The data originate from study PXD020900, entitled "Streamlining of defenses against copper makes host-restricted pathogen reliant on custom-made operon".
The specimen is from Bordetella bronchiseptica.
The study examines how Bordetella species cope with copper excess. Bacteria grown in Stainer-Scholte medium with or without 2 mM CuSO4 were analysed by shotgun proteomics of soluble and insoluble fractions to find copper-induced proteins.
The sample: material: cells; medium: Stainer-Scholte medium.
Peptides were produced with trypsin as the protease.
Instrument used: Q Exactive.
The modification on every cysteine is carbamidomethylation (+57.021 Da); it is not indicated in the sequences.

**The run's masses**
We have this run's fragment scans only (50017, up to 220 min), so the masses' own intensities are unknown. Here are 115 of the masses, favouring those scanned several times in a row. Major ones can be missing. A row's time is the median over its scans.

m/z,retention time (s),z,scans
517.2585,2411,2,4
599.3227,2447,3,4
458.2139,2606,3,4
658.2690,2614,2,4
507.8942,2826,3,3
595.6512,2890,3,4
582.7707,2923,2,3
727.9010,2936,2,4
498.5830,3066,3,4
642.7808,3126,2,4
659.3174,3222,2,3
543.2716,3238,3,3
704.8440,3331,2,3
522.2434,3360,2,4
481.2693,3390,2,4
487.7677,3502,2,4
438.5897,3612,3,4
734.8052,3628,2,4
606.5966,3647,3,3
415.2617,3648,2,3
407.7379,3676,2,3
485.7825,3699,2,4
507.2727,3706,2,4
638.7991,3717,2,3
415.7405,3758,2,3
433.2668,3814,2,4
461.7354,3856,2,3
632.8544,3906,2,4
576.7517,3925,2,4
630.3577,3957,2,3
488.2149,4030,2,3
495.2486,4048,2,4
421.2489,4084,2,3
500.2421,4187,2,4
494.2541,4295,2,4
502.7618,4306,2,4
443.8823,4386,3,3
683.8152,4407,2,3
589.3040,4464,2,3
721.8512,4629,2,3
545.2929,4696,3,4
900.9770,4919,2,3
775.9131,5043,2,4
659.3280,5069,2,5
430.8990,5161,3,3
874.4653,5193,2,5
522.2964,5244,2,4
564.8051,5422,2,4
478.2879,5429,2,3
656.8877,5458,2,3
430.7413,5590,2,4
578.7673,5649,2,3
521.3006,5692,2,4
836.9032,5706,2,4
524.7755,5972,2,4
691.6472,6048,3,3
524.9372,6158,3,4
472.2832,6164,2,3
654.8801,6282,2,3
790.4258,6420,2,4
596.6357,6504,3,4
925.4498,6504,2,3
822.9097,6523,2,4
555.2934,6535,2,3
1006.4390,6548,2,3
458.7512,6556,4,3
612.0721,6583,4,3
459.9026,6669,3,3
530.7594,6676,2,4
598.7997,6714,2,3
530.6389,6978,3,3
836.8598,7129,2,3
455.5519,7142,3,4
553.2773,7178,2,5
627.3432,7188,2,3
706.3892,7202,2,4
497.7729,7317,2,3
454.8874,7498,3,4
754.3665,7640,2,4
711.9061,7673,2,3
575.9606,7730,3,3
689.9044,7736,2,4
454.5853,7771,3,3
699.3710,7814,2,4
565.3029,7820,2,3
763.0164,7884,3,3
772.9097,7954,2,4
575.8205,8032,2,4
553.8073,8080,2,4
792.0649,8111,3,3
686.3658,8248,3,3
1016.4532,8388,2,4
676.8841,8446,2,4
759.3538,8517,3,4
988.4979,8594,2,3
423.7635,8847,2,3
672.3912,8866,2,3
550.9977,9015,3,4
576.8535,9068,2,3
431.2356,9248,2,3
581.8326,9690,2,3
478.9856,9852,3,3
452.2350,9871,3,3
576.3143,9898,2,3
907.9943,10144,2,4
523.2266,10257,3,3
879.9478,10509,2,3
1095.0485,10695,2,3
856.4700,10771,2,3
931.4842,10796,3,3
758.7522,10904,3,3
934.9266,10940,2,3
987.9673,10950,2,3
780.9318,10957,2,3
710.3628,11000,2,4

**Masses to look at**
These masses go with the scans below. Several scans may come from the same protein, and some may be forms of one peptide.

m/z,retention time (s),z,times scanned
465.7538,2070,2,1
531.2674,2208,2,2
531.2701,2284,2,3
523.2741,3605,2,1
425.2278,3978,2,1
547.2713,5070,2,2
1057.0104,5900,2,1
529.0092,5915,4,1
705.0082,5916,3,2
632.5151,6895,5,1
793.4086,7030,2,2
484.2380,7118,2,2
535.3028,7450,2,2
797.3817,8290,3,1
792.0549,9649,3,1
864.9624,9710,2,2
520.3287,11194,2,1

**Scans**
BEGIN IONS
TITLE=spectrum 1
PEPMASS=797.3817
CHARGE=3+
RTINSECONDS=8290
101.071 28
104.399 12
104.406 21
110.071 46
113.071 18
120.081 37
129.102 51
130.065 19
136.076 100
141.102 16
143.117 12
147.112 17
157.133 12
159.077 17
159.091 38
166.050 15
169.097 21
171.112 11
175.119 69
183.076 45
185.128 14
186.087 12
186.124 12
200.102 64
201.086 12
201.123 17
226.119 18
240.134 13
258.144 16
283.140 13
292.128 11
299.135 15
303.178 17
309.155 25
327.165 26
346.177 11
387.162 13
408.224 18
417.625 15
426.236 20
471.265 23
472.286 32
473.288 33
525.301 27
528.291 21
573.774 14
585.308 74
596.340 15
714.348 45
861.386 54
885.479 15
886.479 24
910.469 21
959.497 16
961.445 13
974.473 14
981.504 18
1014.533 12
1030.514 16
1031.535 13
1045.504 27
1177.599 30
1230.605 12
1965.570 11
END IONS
Top candidate: AQPAGTVVAYSDNAAIM[Oxidation]EGGPAQR
Conf.: 90%
Fragment ions:
mz,ion
175.119,y1
303.178,y2
471.265,y4
528.291,y5
585.308,y6
714.348,y7
861.386,y8
974.473,y9
1045.504,y10
200.102,b2
910.469,y9-CH4SO
981.504,y10-CH4SO
183.076,b2-NH3
226.119,int(PAG)
240.134,int(GTV-H2O)
258.144,int(GTV)
283.140,int(GGPA)
327.165,int(PAGT)
426.236,int(PAGTV)
525.301,int(PAGTVV)
101.071,imm. Q
136.076,imm. Y

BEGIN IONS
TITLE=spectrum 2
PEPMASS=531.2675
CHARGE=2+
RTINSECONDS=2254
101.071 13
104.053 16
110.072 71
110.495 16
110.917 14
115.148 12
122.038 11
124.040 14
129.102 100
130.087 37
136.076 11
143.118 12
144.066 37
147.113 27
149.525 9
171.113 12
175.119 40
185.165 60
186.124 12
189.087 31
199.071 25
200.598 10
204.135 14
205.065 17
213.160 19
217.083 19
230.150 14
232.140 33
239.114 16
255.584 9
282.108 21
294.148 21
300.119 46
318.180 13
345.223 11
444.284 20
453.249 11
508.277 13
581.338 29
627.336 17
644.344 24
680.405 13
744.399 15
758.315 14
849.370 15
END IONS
Top candidate: DTTVHTLM[Oxidation]K
Conf.: 99%
Fragment ions:
mz,ion
147.113,y1
294.148,y2
508.277,y4
744.399,y6
217.083,b2
129.102,y1-H2O
130.087,y1-NH3
230.150,y2-CH4SO
444.284,y4-CH4SO
581.338,y5-CH4SO
627.336,y5-H2O
680.405,y6-CH4SO
199.071,b2-H2O
300.119,b3-H2O
189.087,a2
104.053,imm. M
110.072,imm. H

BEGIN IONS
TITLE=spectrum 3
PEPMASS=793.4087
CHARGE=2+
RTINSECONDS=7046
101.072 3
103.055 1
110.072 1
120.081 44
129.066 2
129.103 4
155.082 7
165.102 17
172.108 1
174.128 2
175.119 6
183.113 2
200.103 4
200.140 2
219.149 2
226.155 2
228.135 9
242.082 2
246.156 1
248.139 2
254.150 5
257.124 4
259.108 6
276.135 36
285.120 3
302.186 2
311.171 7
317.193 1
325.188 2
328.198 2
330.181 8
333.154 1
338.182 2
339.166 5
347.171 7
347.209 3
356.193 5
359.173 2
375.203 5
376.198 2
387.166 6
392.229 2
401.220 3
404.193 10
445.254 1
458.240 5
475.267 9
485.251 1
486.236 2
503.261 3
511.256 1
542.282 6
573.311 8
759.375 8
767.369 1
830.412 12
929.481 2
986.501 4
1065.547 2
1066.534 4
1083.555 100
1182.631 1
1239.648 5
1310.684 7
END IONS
Top candidate: FQAGVPGVAGEGAQAAR
Conf.: 99%
Fragment ions:
mz,ion
175.119,y1
246.156,y2
317.193,y3
445.254,y4
573.311,y6
759.375,y8
830.412,y9
929.481,y10
986.501,y11
1083.555,y12
542.282,y12^2+
1182.631,y13
1239.648,y14
1310.684,y15
276.135,b2
347.171,b3
404.193,b4
503.261,b5
1065.547,y12-H2O
1066.534,y12-NH3
259.108,b2-NH3
387.166,b4-NH3
485.251,b5-H2O
486.236,b5-NH3
248.139,a2
376.198,a4
475.267,a5
129.066,int(AG)
155.082,int(PG)
172.108,int(QA-CO)
200.103,int(QA)
228.135,int(AGV)
254.150,int(GVP)
257.124,int(QAG)
311.171,int(GVPG)
325.188,int(AGVP)
356.193,int(QAGV)
101.072,imm. Q
120.081,imm. F

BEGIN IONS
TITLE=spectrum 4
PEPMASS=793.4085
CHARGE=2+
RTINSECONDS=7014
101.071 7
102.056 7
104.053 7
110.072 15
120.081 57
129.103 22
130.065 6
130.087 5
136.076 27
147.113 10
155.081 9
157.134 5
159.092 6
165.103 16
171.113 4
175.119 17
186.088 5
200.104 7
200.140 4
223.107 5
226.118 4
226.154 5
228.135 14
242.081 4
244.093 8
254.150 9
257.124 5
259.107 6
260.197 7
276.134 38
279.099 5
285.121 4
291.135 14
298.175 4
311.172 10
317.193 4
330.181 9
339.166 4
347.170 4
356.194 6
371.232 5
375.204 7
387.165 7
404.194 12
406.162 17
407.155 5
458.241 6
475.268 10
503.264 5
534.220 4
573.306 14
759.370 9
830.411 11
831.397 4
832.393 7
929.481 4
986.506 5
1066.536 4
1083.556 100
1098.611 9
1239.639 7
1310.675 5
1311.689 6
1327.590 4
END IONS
The same precursor as scan 3. Recurring here: that scan's y6, y8, y9, y10, y11, y12, y14 and y15.
Top candidate: FQAGVPGVAGEGAQAAR
Conf.: 99%
Fragment ions:
mz,ion
175.119,y1
317.193,y3
573.306,y6
759.370,y8
830.411,y9
929.481,y10
986.506,y11
1083.556,y12
1239.639,y14
1310.675,y15
276.134,b2
347.170,b3
404.194,b4
503.264,b5
1066.536,y12-NH3
259.107,b2-NH3
387.165,b4-NH3
475.268,a5
155.081,int(PG)
171.113,int(VA)
200.104,int(QA)
228.135,int(AGV)
244.093,int(GEG)
254.150,int(GVP)
257.124,int(QAG)
311.172,int(GVPG)
356.194,int(QAGV)
101.071,imm. Q
102.056,imm. E
120.081,imm. F
1311.689,y15 isotope

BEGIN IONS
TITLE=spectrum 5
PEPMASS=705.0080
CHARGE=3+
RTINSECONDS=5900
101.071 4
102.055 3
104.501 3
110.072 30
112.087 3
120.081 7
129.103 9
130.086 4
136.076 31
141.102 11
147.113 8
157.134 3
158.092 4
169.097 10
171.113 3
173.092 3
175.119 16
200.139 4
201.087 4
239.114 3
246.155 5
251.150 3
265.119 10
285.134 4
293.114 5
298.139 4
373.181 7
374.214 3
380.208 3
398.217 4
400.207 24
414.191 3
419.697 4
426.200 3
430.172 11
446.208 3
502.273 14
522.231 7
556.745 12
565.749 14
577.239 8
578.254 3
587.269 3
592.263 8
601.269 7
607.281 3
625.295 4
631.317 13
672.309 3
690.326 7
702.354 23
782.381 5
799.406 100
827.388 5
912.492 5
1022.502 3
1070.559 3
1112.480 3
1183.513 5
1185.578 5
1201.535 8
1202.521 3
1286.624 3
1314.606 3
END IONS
Top candidate: YEHFIHTDSALPAEQQAR
Conf.: 99%
Fragment ions:
mz,ion
175.119,y1
246.155,y2
374.214,y3
502.273,y4
631.317,y5
702.354,y6
799.406,y7
400.207,y7^2+
912.492,y8
1070.559,y10
1185.578,y11
1286.624,y12
293.114,b2
430.172,b3
577.239,b4
690.326,b5
827.388,b6
414.191,b6^2+
522.231,b8^2+
565.749,b9^2+
1201.535,b10
601.269,b10^2+
1314.606,b11
158.092,y1-NH3
782.381,y7-NH3
672.309,b5-H2O
1112.480,b9-H2O
556.745,b9-H2O^2+
1183.513,b10-H2O
592.263,b10-H2O^2+
265.119,a2
141.102,int(PA-CO)
169.097,int(PA)
173.092,int(AE-CO)
201.087,int(AE)
239.114,int(HT)
251.150,int(IH)
285.134,int(HF)
298.139,int(PAE)
398.217,int(HFI)
426.200,int(PAEQ)
625.295,int(PAEQQA)
101.071,imm. Q
102.055,imm. E
110.072,imm. H
112.087,imm. R-NH3
120.081,imm. F
136.076,imm. Y

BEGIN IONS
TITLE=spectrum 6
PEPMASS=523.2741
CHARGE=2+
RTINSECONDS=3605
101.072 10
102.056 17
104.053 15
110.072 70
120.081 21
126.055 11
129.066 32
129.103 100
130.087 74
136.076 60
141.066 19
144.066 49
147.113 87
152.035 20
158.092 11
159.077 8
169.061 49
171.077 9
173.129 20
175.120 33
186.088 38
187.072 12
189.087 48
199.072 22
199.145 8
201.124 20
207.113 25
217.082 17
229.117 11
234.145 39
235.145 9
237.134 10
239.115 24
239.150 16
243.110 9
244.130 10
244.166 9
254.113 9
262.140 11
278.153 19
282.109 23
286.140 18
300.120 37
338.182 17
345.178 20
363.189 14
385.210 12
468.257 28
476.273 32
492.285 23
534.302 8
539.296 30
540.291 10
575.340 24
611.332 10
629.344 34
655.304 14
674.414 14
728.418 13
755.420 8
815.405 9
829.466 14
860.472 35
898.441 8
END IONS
Relative to scan 2, this peptide measures about 15.99 Da lighter. Recurring here: that scan's b2 and y1. Moved by the same mass: scan 2's y2 to 278.153, y4 to 492.285, y6 to 728.418.
Top candidate: DTTVHTLMK
Conf.: 90%
Fragment ions:
mz,ion
147.113,y1
278.153,y2
492.285,y4
629.344,y5
728.418,y6
829.466,y7
217.082,b2
655.304,b6
129.103,y1-H2O
130.087,y1-NH3
611.332,y5-H2O
199.072,b2-H2O
300.120,b3-H2O
189.087,a2
338.182,int(TVH)
104.053,imm. M
110.072,imm. H
Probably mixed in: GQGEVVLESK/2 at m/z 523.28, with b2 186.088, y2 234.145, b3 243.110, y3 363.189, y4 476.273, y5 575.340, y8 860.472

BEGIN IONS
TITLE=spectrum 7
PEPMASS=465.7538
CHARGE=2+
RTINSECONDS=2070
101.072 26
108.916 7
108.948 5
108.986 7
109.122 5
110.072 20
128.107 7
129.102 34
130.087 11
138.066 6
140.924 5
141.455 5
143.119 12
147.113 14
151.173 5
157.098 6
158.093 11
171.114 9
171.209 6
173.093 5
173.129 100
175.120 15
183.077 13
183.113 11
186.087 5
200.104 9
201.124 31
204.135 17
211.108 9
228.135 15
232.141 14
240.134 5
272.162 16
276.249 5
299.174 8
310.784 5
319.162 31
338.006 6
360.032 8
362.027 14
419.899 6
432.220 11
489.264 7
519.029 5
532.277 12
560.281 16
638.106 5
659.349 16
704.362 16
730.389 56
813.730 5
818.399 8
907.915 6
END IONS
Top candidate: TVAVQAEGR
Conf.: 99%
Fragment ions:
mz,ion
175.120,y1
232.141,y2
432.220,y4
560.281,y5
659.349,y6
730.389,y7
201.124,b2
272.162,b3
158.093,y1-NH3
183.113,b2-H2O
173.129,a2
143.119,int(VA-CO)
171.114,int(VA)
200.104,int(QA)
228.135,int(VQ)
299.174,int(AVQ)
101.072,imm. Q

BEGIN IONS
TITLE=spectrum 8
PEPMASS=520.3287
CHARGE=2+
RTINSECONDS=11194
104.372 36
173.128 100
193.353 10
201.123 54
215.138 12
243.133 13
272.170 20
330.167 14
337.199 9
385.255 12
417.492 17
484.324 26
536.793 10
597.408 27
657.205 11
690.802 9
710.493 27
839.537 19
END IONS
Top candidate: SLELLVIPR
Conf.: 99%
Fragment ions:
mz,ion
272.170,y2
385.255,y3
484.324,y4
597.408,y5
710.493,y6
839.537,y7
201.123,b2
330.167,b3
173.128,a2
215.138,int(LE-CO)
243.133,int(LE)

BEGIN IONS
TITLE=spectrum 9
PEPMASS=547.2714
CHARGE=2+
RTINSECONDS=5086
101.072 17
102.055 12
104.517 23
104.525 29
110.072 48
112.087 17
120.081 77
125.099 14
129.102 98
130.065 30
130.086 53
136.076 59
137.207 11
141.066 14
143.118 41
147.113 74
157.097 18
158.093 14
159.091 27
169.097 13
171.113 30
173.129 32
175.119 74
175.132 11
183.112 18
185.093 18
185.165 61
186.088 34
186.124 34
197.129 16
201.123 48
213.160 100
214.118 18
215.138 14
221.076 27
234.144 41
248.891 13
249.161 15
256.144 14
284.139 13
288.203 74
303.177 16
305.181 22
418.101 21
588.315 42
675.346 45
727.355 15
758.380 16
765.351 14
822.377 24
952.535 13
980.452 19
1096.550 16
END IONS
Top candidate: LGTM[Oxidation]SPWASK
Conf.: 99%
Fragment ions:
mz,ion
147.113,y1
234.144,y2
305.181,y3
588.315,y5
675.346,y6
822.377,y7
980.452,y9
171.113,b2
129.102,y1-H2O
130.086,y1-NH3
758.380,y7-CH4SO
143.118,a2
159.091,imm. W

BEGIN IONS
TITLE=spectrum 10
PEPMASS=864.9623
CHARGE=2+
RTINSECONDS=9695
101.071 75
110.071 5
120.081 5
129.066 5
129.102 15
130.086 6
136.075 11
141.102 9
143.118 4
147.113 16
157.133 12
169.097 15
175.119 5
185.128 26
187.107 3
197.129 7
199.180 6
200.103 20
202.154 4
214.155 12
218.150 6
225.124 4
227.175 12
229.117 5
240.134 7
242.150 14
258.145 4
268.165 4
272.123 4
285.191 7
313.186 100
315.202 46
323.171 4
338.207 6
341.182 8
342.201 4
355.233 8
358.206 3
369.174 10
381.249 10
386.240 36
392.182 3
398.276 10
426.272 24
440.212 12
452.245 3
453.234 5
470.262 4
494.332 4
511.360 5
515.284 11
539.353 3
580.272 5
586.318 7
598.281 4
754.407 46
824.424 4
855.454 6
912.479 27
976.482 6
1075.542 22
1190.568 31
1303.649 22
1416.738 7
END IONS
Top candidate: LAQLLDYGTPAAEAPAK
Conf.: 99%
Fragment ions:
mz,ion
147.113,y1
218.150,y2
315.202,y3
386.240,y4
515.284,y5
586.318,y6
754.407,y8
855.454,y9
912.479,y10
1075.542,y11
1190.568,y12
1303.649,y13
1416.738,y14
185.128,b2
313.186,b3
426.272,b4
539.353,b5
129.102,y1-H2O
130.086,y1-NH3
157.133,a2
285.191,a3
398.276,a4
511.360,a5
141.102,int(PA-CO)
169.097,int(PA)
199.180,int(LL-CO)
200.103,int(AQ)
214.155,int(QL-CO)
227.175,int(LL)
229.117,int(LD)
240.134,int(PAA)
242.150,int(QL)
272.123,int(AAE)
341.182,int(TPAA)
342.201,int(LLD)
355.233,int(QLL)
369.174,int(PAAE)
392.182,int(LDY)
440.212,int(PAAEA)
470.262,int(QLLD)
101.071,imm. Q
136.075,imm. Y

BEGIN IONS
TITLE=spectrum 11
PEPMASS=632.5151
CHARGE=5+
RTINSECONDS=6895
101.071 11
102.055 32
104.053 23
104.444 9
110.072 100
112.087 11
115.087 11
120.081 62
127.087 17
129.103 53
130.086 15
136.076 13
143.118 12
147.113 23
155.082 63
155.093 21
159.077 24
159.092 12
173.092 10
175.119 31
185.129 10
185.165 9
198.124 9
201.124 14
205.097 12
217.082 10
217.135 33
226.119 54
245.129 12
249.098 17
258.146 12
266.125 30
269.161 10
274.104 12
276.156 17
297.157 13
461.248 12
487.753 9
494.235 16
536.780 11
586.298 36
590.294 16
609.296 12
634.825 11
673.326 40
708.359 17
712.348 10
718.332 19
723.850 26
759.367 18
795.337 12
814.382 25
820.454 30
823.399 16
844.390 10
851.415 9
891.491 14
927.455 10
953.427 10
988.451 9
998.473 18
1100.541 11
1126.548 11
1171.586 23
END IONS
Top candidate: VETHNHPTAIAPFPGAATGAGGEIRDEGATGR at M+1
Conf.: 90%
Fragment ions:
mz,ion
175.119,y1
461.248,y5
590.294,y6
487.753,y9^2+
609.296,y12^2+
673.326,y14^2+
723.850,y15^2+
759.367,y16^2+
823.399,y18^2+
718.332,b6
494.235,b9^2+
1100.541,b10
1171.586,b11
586.298,b11^2+
634.825,b12^2+
708.359,b13^2+
844.390,y8-NH3
814.382,y18-H2O^2+
201.124,a2
127.087,int(PG-CO)
155.082,int(PG)
159.077,int(TG)
173.092,int(TA)
185.129,int(AI)
217.135,int(PF-CO)
226.119,int(PGA)
245.129,int(PF)
297.157,int(PGAA)
102.055,imm. E
110.072,imm. H
112.087,imm. R-NH3
120.081,imm. F

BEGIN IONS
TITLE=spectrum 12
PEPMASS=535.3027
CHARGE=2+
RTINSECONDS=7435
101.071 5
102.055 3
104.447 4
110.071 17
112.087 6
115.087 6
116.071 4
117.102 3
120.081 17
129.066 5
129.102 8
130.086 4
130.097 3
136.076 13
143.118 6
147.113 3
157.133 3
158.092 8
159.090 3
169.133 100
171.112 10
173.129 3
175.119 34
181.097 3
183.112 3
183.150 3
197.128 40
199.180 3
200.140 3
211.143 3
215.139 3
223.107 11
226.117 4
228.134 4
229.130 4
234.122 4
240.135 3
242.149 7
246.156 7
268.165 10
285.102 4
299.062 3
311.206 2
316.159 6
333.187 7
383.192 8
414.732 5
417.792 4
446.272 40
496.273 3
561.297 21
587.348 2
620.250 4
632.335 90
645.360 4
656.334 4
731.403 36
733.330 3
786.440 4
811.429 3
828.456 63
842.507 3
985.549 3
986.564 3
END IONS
Top candidate: AGLPVADISAR
Conf.: 99%
Fragment ions:
mz,ion
175.119,y1
246.156,y2
333.187,y3
446.272,y4
561.297,y5
632.335,y6
731.403,y7
828.456,y8
414.732,y8^2+
129.066,b2
242.149,b3
158.092,y1-NH3
229.130,y2-NH3
316.159,y3-NH3
811.429,y8-NH3
101.071,a2
143.118,int(GL-CO)
169.133,int(PV-CO)
171.112,int(GL)
183.150,int(LP-CO)
197.128,int(PV)
211.143,int(LP)
268.165,int(GLP)
383.192,int(PVAD)
496.273,int(PVADI)
112.087,imm. R-NH3

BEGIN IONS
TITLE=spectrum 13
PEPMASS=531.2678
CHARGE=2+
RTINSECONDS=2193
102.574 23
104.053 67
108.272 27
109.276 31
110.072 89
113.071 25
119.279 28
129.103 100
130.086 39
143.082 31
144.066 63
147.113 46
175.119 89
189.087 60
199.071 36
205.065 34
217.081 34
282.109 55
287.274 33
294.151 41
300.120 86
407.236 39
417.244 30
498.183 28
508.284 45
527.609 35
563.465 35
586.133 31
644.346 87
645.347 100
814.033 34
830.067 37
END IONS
Same precursor as scan 2. Recurring here: scan 2's b2, y1, y2 and y4.
Top candidate: DTTVHTLM[Oxidation]K
Conf.: 99%
Fragment ions:
mz,ion
147.113,y1
294.151,y2
407.236,y3
508.284,y4
645.347,y5
217.081,b2
129.103,y1-H2O
130.086,y1-NH3
199.071,b2-H2O
300.120,b3-H2O
189.087,a2
104.053,imm. M
110.072,imm. H

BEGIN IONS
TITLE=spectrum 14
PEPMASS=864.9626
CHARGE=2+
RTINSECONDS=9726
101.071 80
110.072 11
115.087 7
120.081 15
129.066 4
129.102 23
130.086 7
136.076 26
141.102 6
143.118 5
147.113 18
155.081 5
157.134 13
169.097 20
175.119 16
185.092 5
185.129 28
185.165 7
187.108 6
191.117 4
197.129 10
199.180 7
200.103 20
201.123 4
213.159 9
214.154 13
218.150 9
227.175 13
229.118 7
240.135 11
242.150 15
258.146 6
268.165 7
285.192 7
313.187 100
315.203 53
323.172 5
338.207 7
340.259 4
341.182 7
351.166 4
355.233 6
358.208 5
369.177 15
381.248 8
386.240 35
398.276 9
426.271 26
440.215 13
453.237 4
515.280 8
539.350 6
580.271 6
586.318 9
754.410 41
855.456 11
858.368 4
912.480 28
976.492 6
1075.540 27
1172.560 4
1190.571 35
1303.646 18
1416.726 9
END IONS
The same precursor as scan 10. Recurring here: scan 10's y6, y8, y9, y10, y11, y12, y13 and y14.
Top candidate: LAQLLDYGTPAAEAPAK
Conf.: 99%
Fragment ions:
mz,ion
147.113,y1
218.150,y2
315.203,y3
386.240,y4
515.280,y5
586.318,y6
754.410,y8
855.456,y9
912.480,y10
1075.540,y11
1190.571,y12
1303.646,y13
1416.726,y14
185.129,b2
313.187,b3
426.271,b4
539.350,b5
129.102,y1-H2O
130.086,y1-NH3
201.123,y2-NH3
1172.560,y12-H2O
157.134,a2
285.192,a3
398.276,a4
141.102,int(PA-CO)
169.097,int(PA)
199.180,int(LL-CO)
200.103,int(AQ)
214.154,int(QL-CO)
227.175,int(LL)
229.118,int(LD)
240.135,int(PAA)
242.150,int(QL)
341.182,int(TPAA)
355.233,int(QLL)
369.177,int(PAAE)
440.215,int(PAAEA)
101.071,imm. Q
136.076,imm. Y

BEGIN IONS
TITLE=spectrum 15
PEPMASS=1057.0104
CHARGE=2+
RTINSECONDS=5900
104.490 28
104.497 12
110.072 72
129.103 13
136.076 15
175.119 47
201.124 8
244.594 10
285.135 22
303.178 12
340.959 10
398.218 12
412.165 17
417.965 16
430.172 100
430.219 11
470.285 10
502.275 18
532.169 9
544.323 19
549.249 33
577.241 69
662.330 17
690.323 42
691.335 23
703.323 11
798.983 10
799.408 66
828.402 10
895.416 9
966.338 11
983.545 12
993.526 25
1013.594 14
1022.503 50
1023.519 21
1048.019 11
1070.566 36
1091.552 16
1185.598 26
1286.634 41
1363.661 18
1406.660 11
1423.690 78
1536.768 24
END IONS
The same neutral mass as scan 5, in a different charge state and at about the same time. Shared peaks include scan 5's b4, b5, y1, y4, y7, y10, y11 and y12.
Top candidate: YEHFIHTDSALPAEQQAR
Conf.: 99%
Fragment ions:
mz,ion
175.119,y1
502.275,y4
799.408,y7
983.545,y9
1070.566,y10
1185.598,y11
1286.634,y12
1423.690,y13
1536.768,y14
430.172,b3
577.241,b4
690.323,b5
1406.660,y13-NH3
412.165,b3-H2O
549.249,a4
662.330,a5
1048.019,precursor-H2O^2+
285.135,int(HF)
398.218,int(HFI)
110.072,imm. H
136.076,imm. Y

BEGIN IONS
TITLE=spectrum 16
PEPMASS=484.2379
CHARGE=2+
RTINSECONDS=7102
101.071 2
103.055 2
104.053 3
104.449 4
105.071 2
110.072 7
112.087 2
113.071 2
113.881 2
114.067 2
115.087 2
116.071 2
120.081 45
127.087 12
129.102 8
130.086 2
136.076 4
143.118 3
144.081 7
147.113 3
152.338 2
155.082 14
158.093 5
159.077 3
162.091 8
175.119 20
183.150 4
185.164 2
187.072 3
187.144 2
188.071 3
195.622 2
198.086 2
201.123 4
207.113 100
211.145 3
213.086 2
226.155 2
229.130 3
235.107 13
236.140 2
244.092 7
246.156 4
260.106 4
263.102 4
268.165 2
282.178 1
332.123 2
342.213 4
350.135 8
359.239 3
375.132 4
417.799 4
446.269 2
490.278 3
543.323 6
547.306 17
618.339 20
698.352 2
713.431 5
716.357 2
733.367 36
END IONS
Top candidate: SFDAGMLAR
Conf.: 99%
Fragment ions:
mz,ion
175.119,y1
246.156,y2
359.239,y3
490.278,y4
547.306,y5
618.339,y6
733.367,y7
235.107,b2
350.135,b3
158.093,y1-NH3
229.130,y2-NH3
342.213,y3-NH3
332.123,b3-H2O
207.113,a2
159.077,int(DA-CO)
187.072,int(DA)
244.092,int(DAG)
260.106,int(AGM)
263.102,int(FD)
375.132,int(DAGM)
104.053,imm. M
112.087,imm. R-NH3
120.081,imm. F

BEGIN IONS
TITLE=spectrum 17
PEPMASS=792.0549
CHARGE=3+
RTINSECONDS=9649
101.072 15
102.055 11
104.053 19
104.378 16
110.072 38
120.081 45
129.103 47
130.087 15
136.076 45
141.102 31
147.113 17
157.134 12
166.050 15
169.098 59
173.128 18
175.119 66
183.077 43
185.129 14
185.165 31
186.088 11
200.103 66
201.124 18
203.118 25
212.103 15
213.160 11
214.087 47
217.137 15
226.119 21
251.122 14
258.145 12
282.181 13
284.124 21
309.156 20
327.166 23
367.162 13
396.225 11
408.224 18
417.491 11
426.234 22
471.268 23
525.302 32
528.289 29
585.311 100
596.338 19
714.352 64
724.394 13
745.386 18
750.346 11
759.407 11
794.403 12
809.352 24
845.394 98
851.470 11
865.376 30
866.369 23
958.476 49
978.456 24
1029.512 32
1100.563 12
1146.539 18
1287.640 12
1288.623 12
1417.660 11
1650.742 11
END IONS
Compared with scan 1, the neutral mass is about 15.98 Da lighter. Recurring here: scan 1's b2, y1, y4, y5, y6 and y7. Shifted by that mass: scan 1's y8 to 845.394, y9 to 958.476, y10 to 1029.512.
Top candidate: AQPAGTVVAYSDNAAIMEGGPAQR
Conf.: 90%
Fragment ions:
mz,ion
175.119,y1
471.268,y4
528.289,y5
585.311,y6
714.352,y7
845.394,y8
958.476,y9
1029.512,y10
1100.563,y11
1650.742,y16
200.103,b2
724.394,b8
183.077,b2-NH3
141.102,int(PA-CO)
157.134,int(AI-CO)
169.098,int(PA)
173.128,int(TV-CO)
185.129,int(AI)
186.088,int(NA)
201.124,int(TV)
212.103,int(GGP)
226.119,int(QP)
258.145,int(GTV)
327.166,int(PAGT)
426.234,int(PAGTV)
525.302,int(PAGTVV)
101.072,imm. Q
102.055,imm. E
104.053,imm. M
136.076,imm. Y

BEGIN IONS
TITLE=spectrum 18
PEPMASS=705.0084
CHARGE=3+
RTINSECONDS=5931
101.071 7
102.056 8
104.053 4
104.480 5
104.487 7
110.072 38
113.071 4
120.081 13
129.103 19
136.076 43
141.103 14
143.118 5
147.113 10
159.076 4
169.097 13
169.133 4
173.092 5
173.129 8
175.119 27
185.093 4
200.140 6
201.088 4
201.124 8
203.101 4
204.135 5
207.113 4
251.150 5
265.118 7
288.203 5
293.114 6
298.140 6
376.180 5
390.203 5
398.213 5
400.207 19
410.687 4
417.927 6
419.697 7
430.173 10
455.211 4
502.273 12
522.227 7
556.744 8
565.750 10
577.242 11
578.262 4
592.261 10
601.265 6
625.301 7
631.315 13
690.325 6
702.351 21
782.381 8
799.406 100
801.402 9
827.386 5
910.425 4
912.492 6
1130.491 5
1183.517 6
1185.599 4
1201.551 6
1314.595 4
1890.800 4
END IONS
Same precursor as scan 5. The peaks in common include that scan's y1, y4, y5, y6, y7, y7^2+, y8 and y11.
Top candidate: YEHFIHTDSALPAEQQAR
Conf.: 99%
Fragment ions:
mz,ion
175.119,y1
502.273,y4
631.315,y5
702.351,y6
799.406,y7
400.207,y7^2+
912.492,y8
1185.599,y11
293.114,b2
430.173,b3
577.242,b4
690.325,b5
827.386,b6
522.227,b8^2+
1130.491,b9
565.750,b9^2+
601.265,b10^2+
782.381,y7-NH3
910.425,b7-H2O
556.744,b9-H2O^2+
1183.517,b10-H2O
592.261,b10-H2O^2+
265.118,a2
141.103,int(PA-CO)
159.076,int(SA)
169.097,int(PA)
173.092,int(AE-CO)
201.088,int(AE)
251.150,int(IH)
298.140,int(PAE)
101.071,imm. Q
102.056,imm. E
110.072,imm. H
120.081,imm. F
136.076,imm. Y

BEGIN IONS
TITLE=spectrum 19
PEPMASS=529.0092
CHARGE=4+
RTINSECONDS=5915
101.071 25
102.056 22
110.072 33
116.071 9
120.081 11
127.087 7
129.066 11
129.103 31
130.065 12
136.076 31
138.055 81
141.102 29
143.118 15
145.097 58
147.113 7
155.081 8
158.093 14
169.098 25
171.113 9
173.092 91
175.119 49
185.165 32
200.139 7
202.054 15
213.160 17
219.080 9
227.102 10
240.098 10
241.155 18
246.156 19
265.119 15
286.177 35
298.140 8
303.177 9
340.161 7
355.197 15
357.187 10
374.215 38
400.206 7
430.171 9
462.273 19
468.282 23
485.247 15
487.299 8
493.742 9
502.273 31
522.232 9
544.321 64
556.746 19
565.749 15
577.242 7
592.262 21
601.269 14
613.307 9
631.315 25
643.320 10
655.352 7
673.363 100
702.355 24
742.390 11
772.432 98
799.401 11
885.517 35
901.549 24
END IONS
Same neutral mass as scan 15, at another charge and at about the same time. Shared peaks include scan 15's b3, b4, y1, y4 and y7.
Top candidate: YEHFIHTDSALPAEQQAR
Conf.: 99%
Fragment ions:
mz,ion
175.119,y1
246.156,y2
374.215,y3
502.273,y4
631.315,y5
702.355,y6
799.401,y7
400.206,y7^2+
430.171,b3
577.242,b4
522.232,b8^2+
565.749,b9^2+
601.269,b10^2+
158.093,y1-NH3
357.187,y3-NH3
485.247,y4-NH3
613.307,y5-H2O
556.746,b9-H2O^2+
592.262,b10-H2O^2+
265.119,a2
298.140,int(PAE)
101.071,imm. Q
102.056,imm. E
110.072,imm. H
120.081,imm. F
136.076,imm. Y
Probably mixed in: TAIVEGLAQR/2 at m/z 529.30, with b2 173.092, b3 286.177, y2 303.177, y4 487.299, y5 544.321, y6 673.363, y7 772.432, y8 885.517

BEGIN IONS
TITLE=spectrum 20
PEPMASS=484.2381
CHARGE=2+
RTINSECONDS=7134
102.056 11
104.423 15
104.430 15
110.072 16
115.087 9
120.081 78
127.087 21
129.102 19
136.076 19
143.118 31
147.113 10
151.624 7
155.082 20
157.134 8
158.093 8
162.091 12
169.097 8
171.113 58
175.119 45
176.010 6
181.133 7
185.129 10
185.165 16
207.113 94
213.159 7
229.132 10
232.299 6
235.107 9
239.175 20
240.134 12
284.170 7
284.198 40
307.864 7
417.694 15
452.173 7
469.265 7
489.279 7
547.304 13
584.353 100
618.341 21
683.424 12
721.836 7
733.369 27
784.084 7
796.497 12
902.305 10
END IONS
Same precursor as scan 16. Shared peaks include scan 16's b2, y1, y5, y6 and y7.
Top candidate: SFDAGMLAR
Conf.: 98%
Fragment ions:
mz,ion
175.119,y1
547.304,y5
618.341,y6
733.369,y7
235.107,b2
158.093,y1-NH3
229.132,y2-NH3
207.113,a2
120.081,imm. F

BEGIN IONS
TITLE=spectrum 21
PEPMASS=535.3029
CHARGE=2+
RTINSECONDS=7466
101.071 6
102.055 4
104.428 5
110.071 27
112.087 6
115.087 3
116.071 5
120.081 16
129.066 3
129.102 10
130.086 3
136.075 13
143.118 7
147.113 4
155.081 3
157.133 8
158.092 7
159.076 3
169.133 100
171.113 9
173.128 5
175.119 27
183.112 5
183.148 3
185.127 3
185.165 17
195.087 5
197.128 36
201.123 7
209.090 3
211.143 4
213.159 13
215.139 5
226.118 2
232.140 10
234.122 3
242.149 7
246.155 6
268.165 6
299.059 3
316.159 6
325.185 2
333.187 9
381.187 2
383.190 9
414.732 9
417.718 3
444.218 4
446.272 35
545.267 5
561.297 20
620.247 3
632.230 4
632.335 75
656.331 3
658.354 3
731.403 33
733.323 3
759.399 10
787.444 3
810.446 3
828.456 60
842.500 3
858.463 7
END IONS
The same precursor as scan 12. The peaks in common include that scan's y2, y3, y4, y5, y6, y7, y8 and y8^2+.
Top candidate: AGLPVADISAR
Conf.: 99%
Fragment ions:
mz,ion
175.119,y1
246.155,y2
333.187,y3
446.272,y4
561.297,y5
632.335,y6
731.403,y7
828.456,y8
414.732,y8^2+
129.066,b2
242.149,b3
158.092,y1-NH3
316.159,y3-NH3
810.446,y8-H2O
101.071,a2
143.118,int(GL-CO)
159.076,int(SA)
169.133,int(PV-CO)
171.113,int(GL)
173.128,int(IS-CO)
183.112,int(IS-H2O)
183.148,int(LP-CO)
197.128,int(PV)
201.123,int(IS)
211.143,int(LP)
268.165,int(GLP)
383.190,int(PVAD)
112.087,imm. R-NH3

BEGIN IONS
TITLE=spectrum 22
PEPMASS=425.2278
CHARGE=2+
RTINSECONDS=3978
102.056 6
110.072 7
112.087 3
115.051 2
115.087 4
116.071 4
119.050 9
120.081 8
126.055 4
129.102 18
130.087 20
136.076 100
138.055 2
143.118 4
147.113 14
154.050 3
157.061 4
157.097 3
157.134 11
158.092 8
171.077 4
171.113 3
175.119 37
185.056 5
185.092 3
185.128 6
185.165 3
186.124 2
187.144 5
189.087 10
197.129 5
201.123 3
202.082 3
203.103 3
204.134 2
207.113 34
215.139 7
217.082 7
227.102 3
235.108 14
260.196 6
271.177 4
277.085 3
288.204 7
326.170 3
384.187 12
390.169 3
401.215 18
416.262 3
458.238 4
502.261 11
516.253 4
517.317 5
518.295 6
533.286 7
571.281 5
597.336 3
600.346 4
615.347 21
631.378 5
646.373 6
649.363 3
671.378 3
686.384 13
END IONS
Top candidate: YALTPER
Conf.: 99%
Fragment ions:
mz,ion
175.119,y1
401.215,y3
502.261,y4
615.347,y5
686.384,y6
235.108,b2
158.092,y1-NH3
384.187,y3-NH3
597.336,y5-H2O
207.113,a2
157.134,int(AL-CO)
185.128,int(AL)
187.144,int(LT-CO)
197.129,int(LT-H2O)
215.139,int(LT)
227.102,int(PE)
102.056,imm. E
112.087,imm. R-NH3
136.076,imm. Y

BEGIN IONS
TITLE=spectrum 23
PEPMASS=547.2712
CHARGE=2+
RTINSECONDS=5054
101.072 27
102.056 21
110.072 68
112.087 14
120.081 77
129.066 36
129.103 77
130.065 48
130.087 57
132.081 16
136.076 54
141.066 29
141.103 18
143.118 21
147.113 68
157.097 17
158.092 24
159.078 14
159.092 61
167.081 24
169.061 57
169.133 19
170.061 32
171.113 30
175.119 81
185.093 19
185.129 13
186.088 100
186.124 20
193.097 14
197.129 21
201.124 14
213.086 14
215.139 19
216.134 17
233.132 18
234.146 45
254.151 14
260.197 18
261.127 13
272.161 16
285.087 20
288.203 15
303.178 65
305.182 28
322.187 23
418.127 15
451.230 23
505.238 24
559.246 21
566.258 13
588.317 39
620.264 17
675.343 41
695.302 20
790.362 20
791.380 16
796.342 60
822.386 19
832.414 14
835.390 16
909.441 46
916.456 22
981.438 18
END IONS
Same precursor as scan 9. The peaks in common include scan 9's b2, y1, y2, y3, y5, y6 and y7.
Top candidate: LGTM[Oxidation]SPWASK
Conf.: 99%
Fragment ions:
mz,ion
147.113,y1
234.146,y2
305.182,y3
588.317,y5
675.343,y6
822.386,y7
171.113,b2
272.161,b3
129.103,y1-H2O
130.087,y1-NH3
216.134,y2-H2O
916.456,y9-CH4SO
254.151,b3-H2O
143.118,a2
159.092,imm. W

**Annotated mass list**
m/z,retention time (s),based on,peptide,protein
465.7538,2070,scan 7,TVAVQAEGR,purL
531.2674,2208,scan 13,DTTVHTLM[Oxidation]K,purL
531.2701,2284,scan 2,DTTVHTLM[Oxidation]K,purL
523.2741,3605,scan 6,DTTVHTLMK,purL
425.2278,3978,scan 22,YALTPER,purL
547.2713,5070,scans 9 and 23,LGTM[Oxidation]SPWASK,purL
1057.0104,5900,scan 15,YEHFIHTDSALPAEQQAR,purL
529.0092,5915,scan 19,YEHFIHTDSALPAEQQAR,purL
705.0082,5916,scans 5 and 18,YEHFIHTDSALPAEQQAR,purL
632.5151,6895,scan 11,VETHNHPTAIAPFPGAATGAGGEIRDEGATGR at M+1,purL
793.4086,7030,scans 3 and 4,FQAGVPGVAGEGAQAAR,purL
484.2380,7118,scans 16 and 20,SFDAGMLAR,purL
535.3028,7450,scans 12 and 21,AGLPVADISAR,purL
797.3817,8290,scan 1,AQPAGTVVAYSDNAAIM[Oxidation]EGGPAQR,purL
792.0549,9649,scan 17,AQPAGTVVAYSDNAAIMEGGPAQR,purL
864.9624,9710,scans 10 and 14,LAQLLDYGTPAAEAPAK,purL
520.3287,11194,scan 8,SLELLVIPR,purL

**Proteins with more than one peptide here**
- Scans 1, 2, 3, 4, 5, 6, 7, 8, 9, 10, 11, 12, 13, 14, 15, 16, 17, 18, 19, 20, 21, 22 and 23: 12 peptides of Phosphoribosylformylglycinamidine synthase (purL, A0A0H3LLV3). These scans cover residues 28-92, 114-120, 127-135, 169-177, 256-296 and 301-341 of its 1348 residues.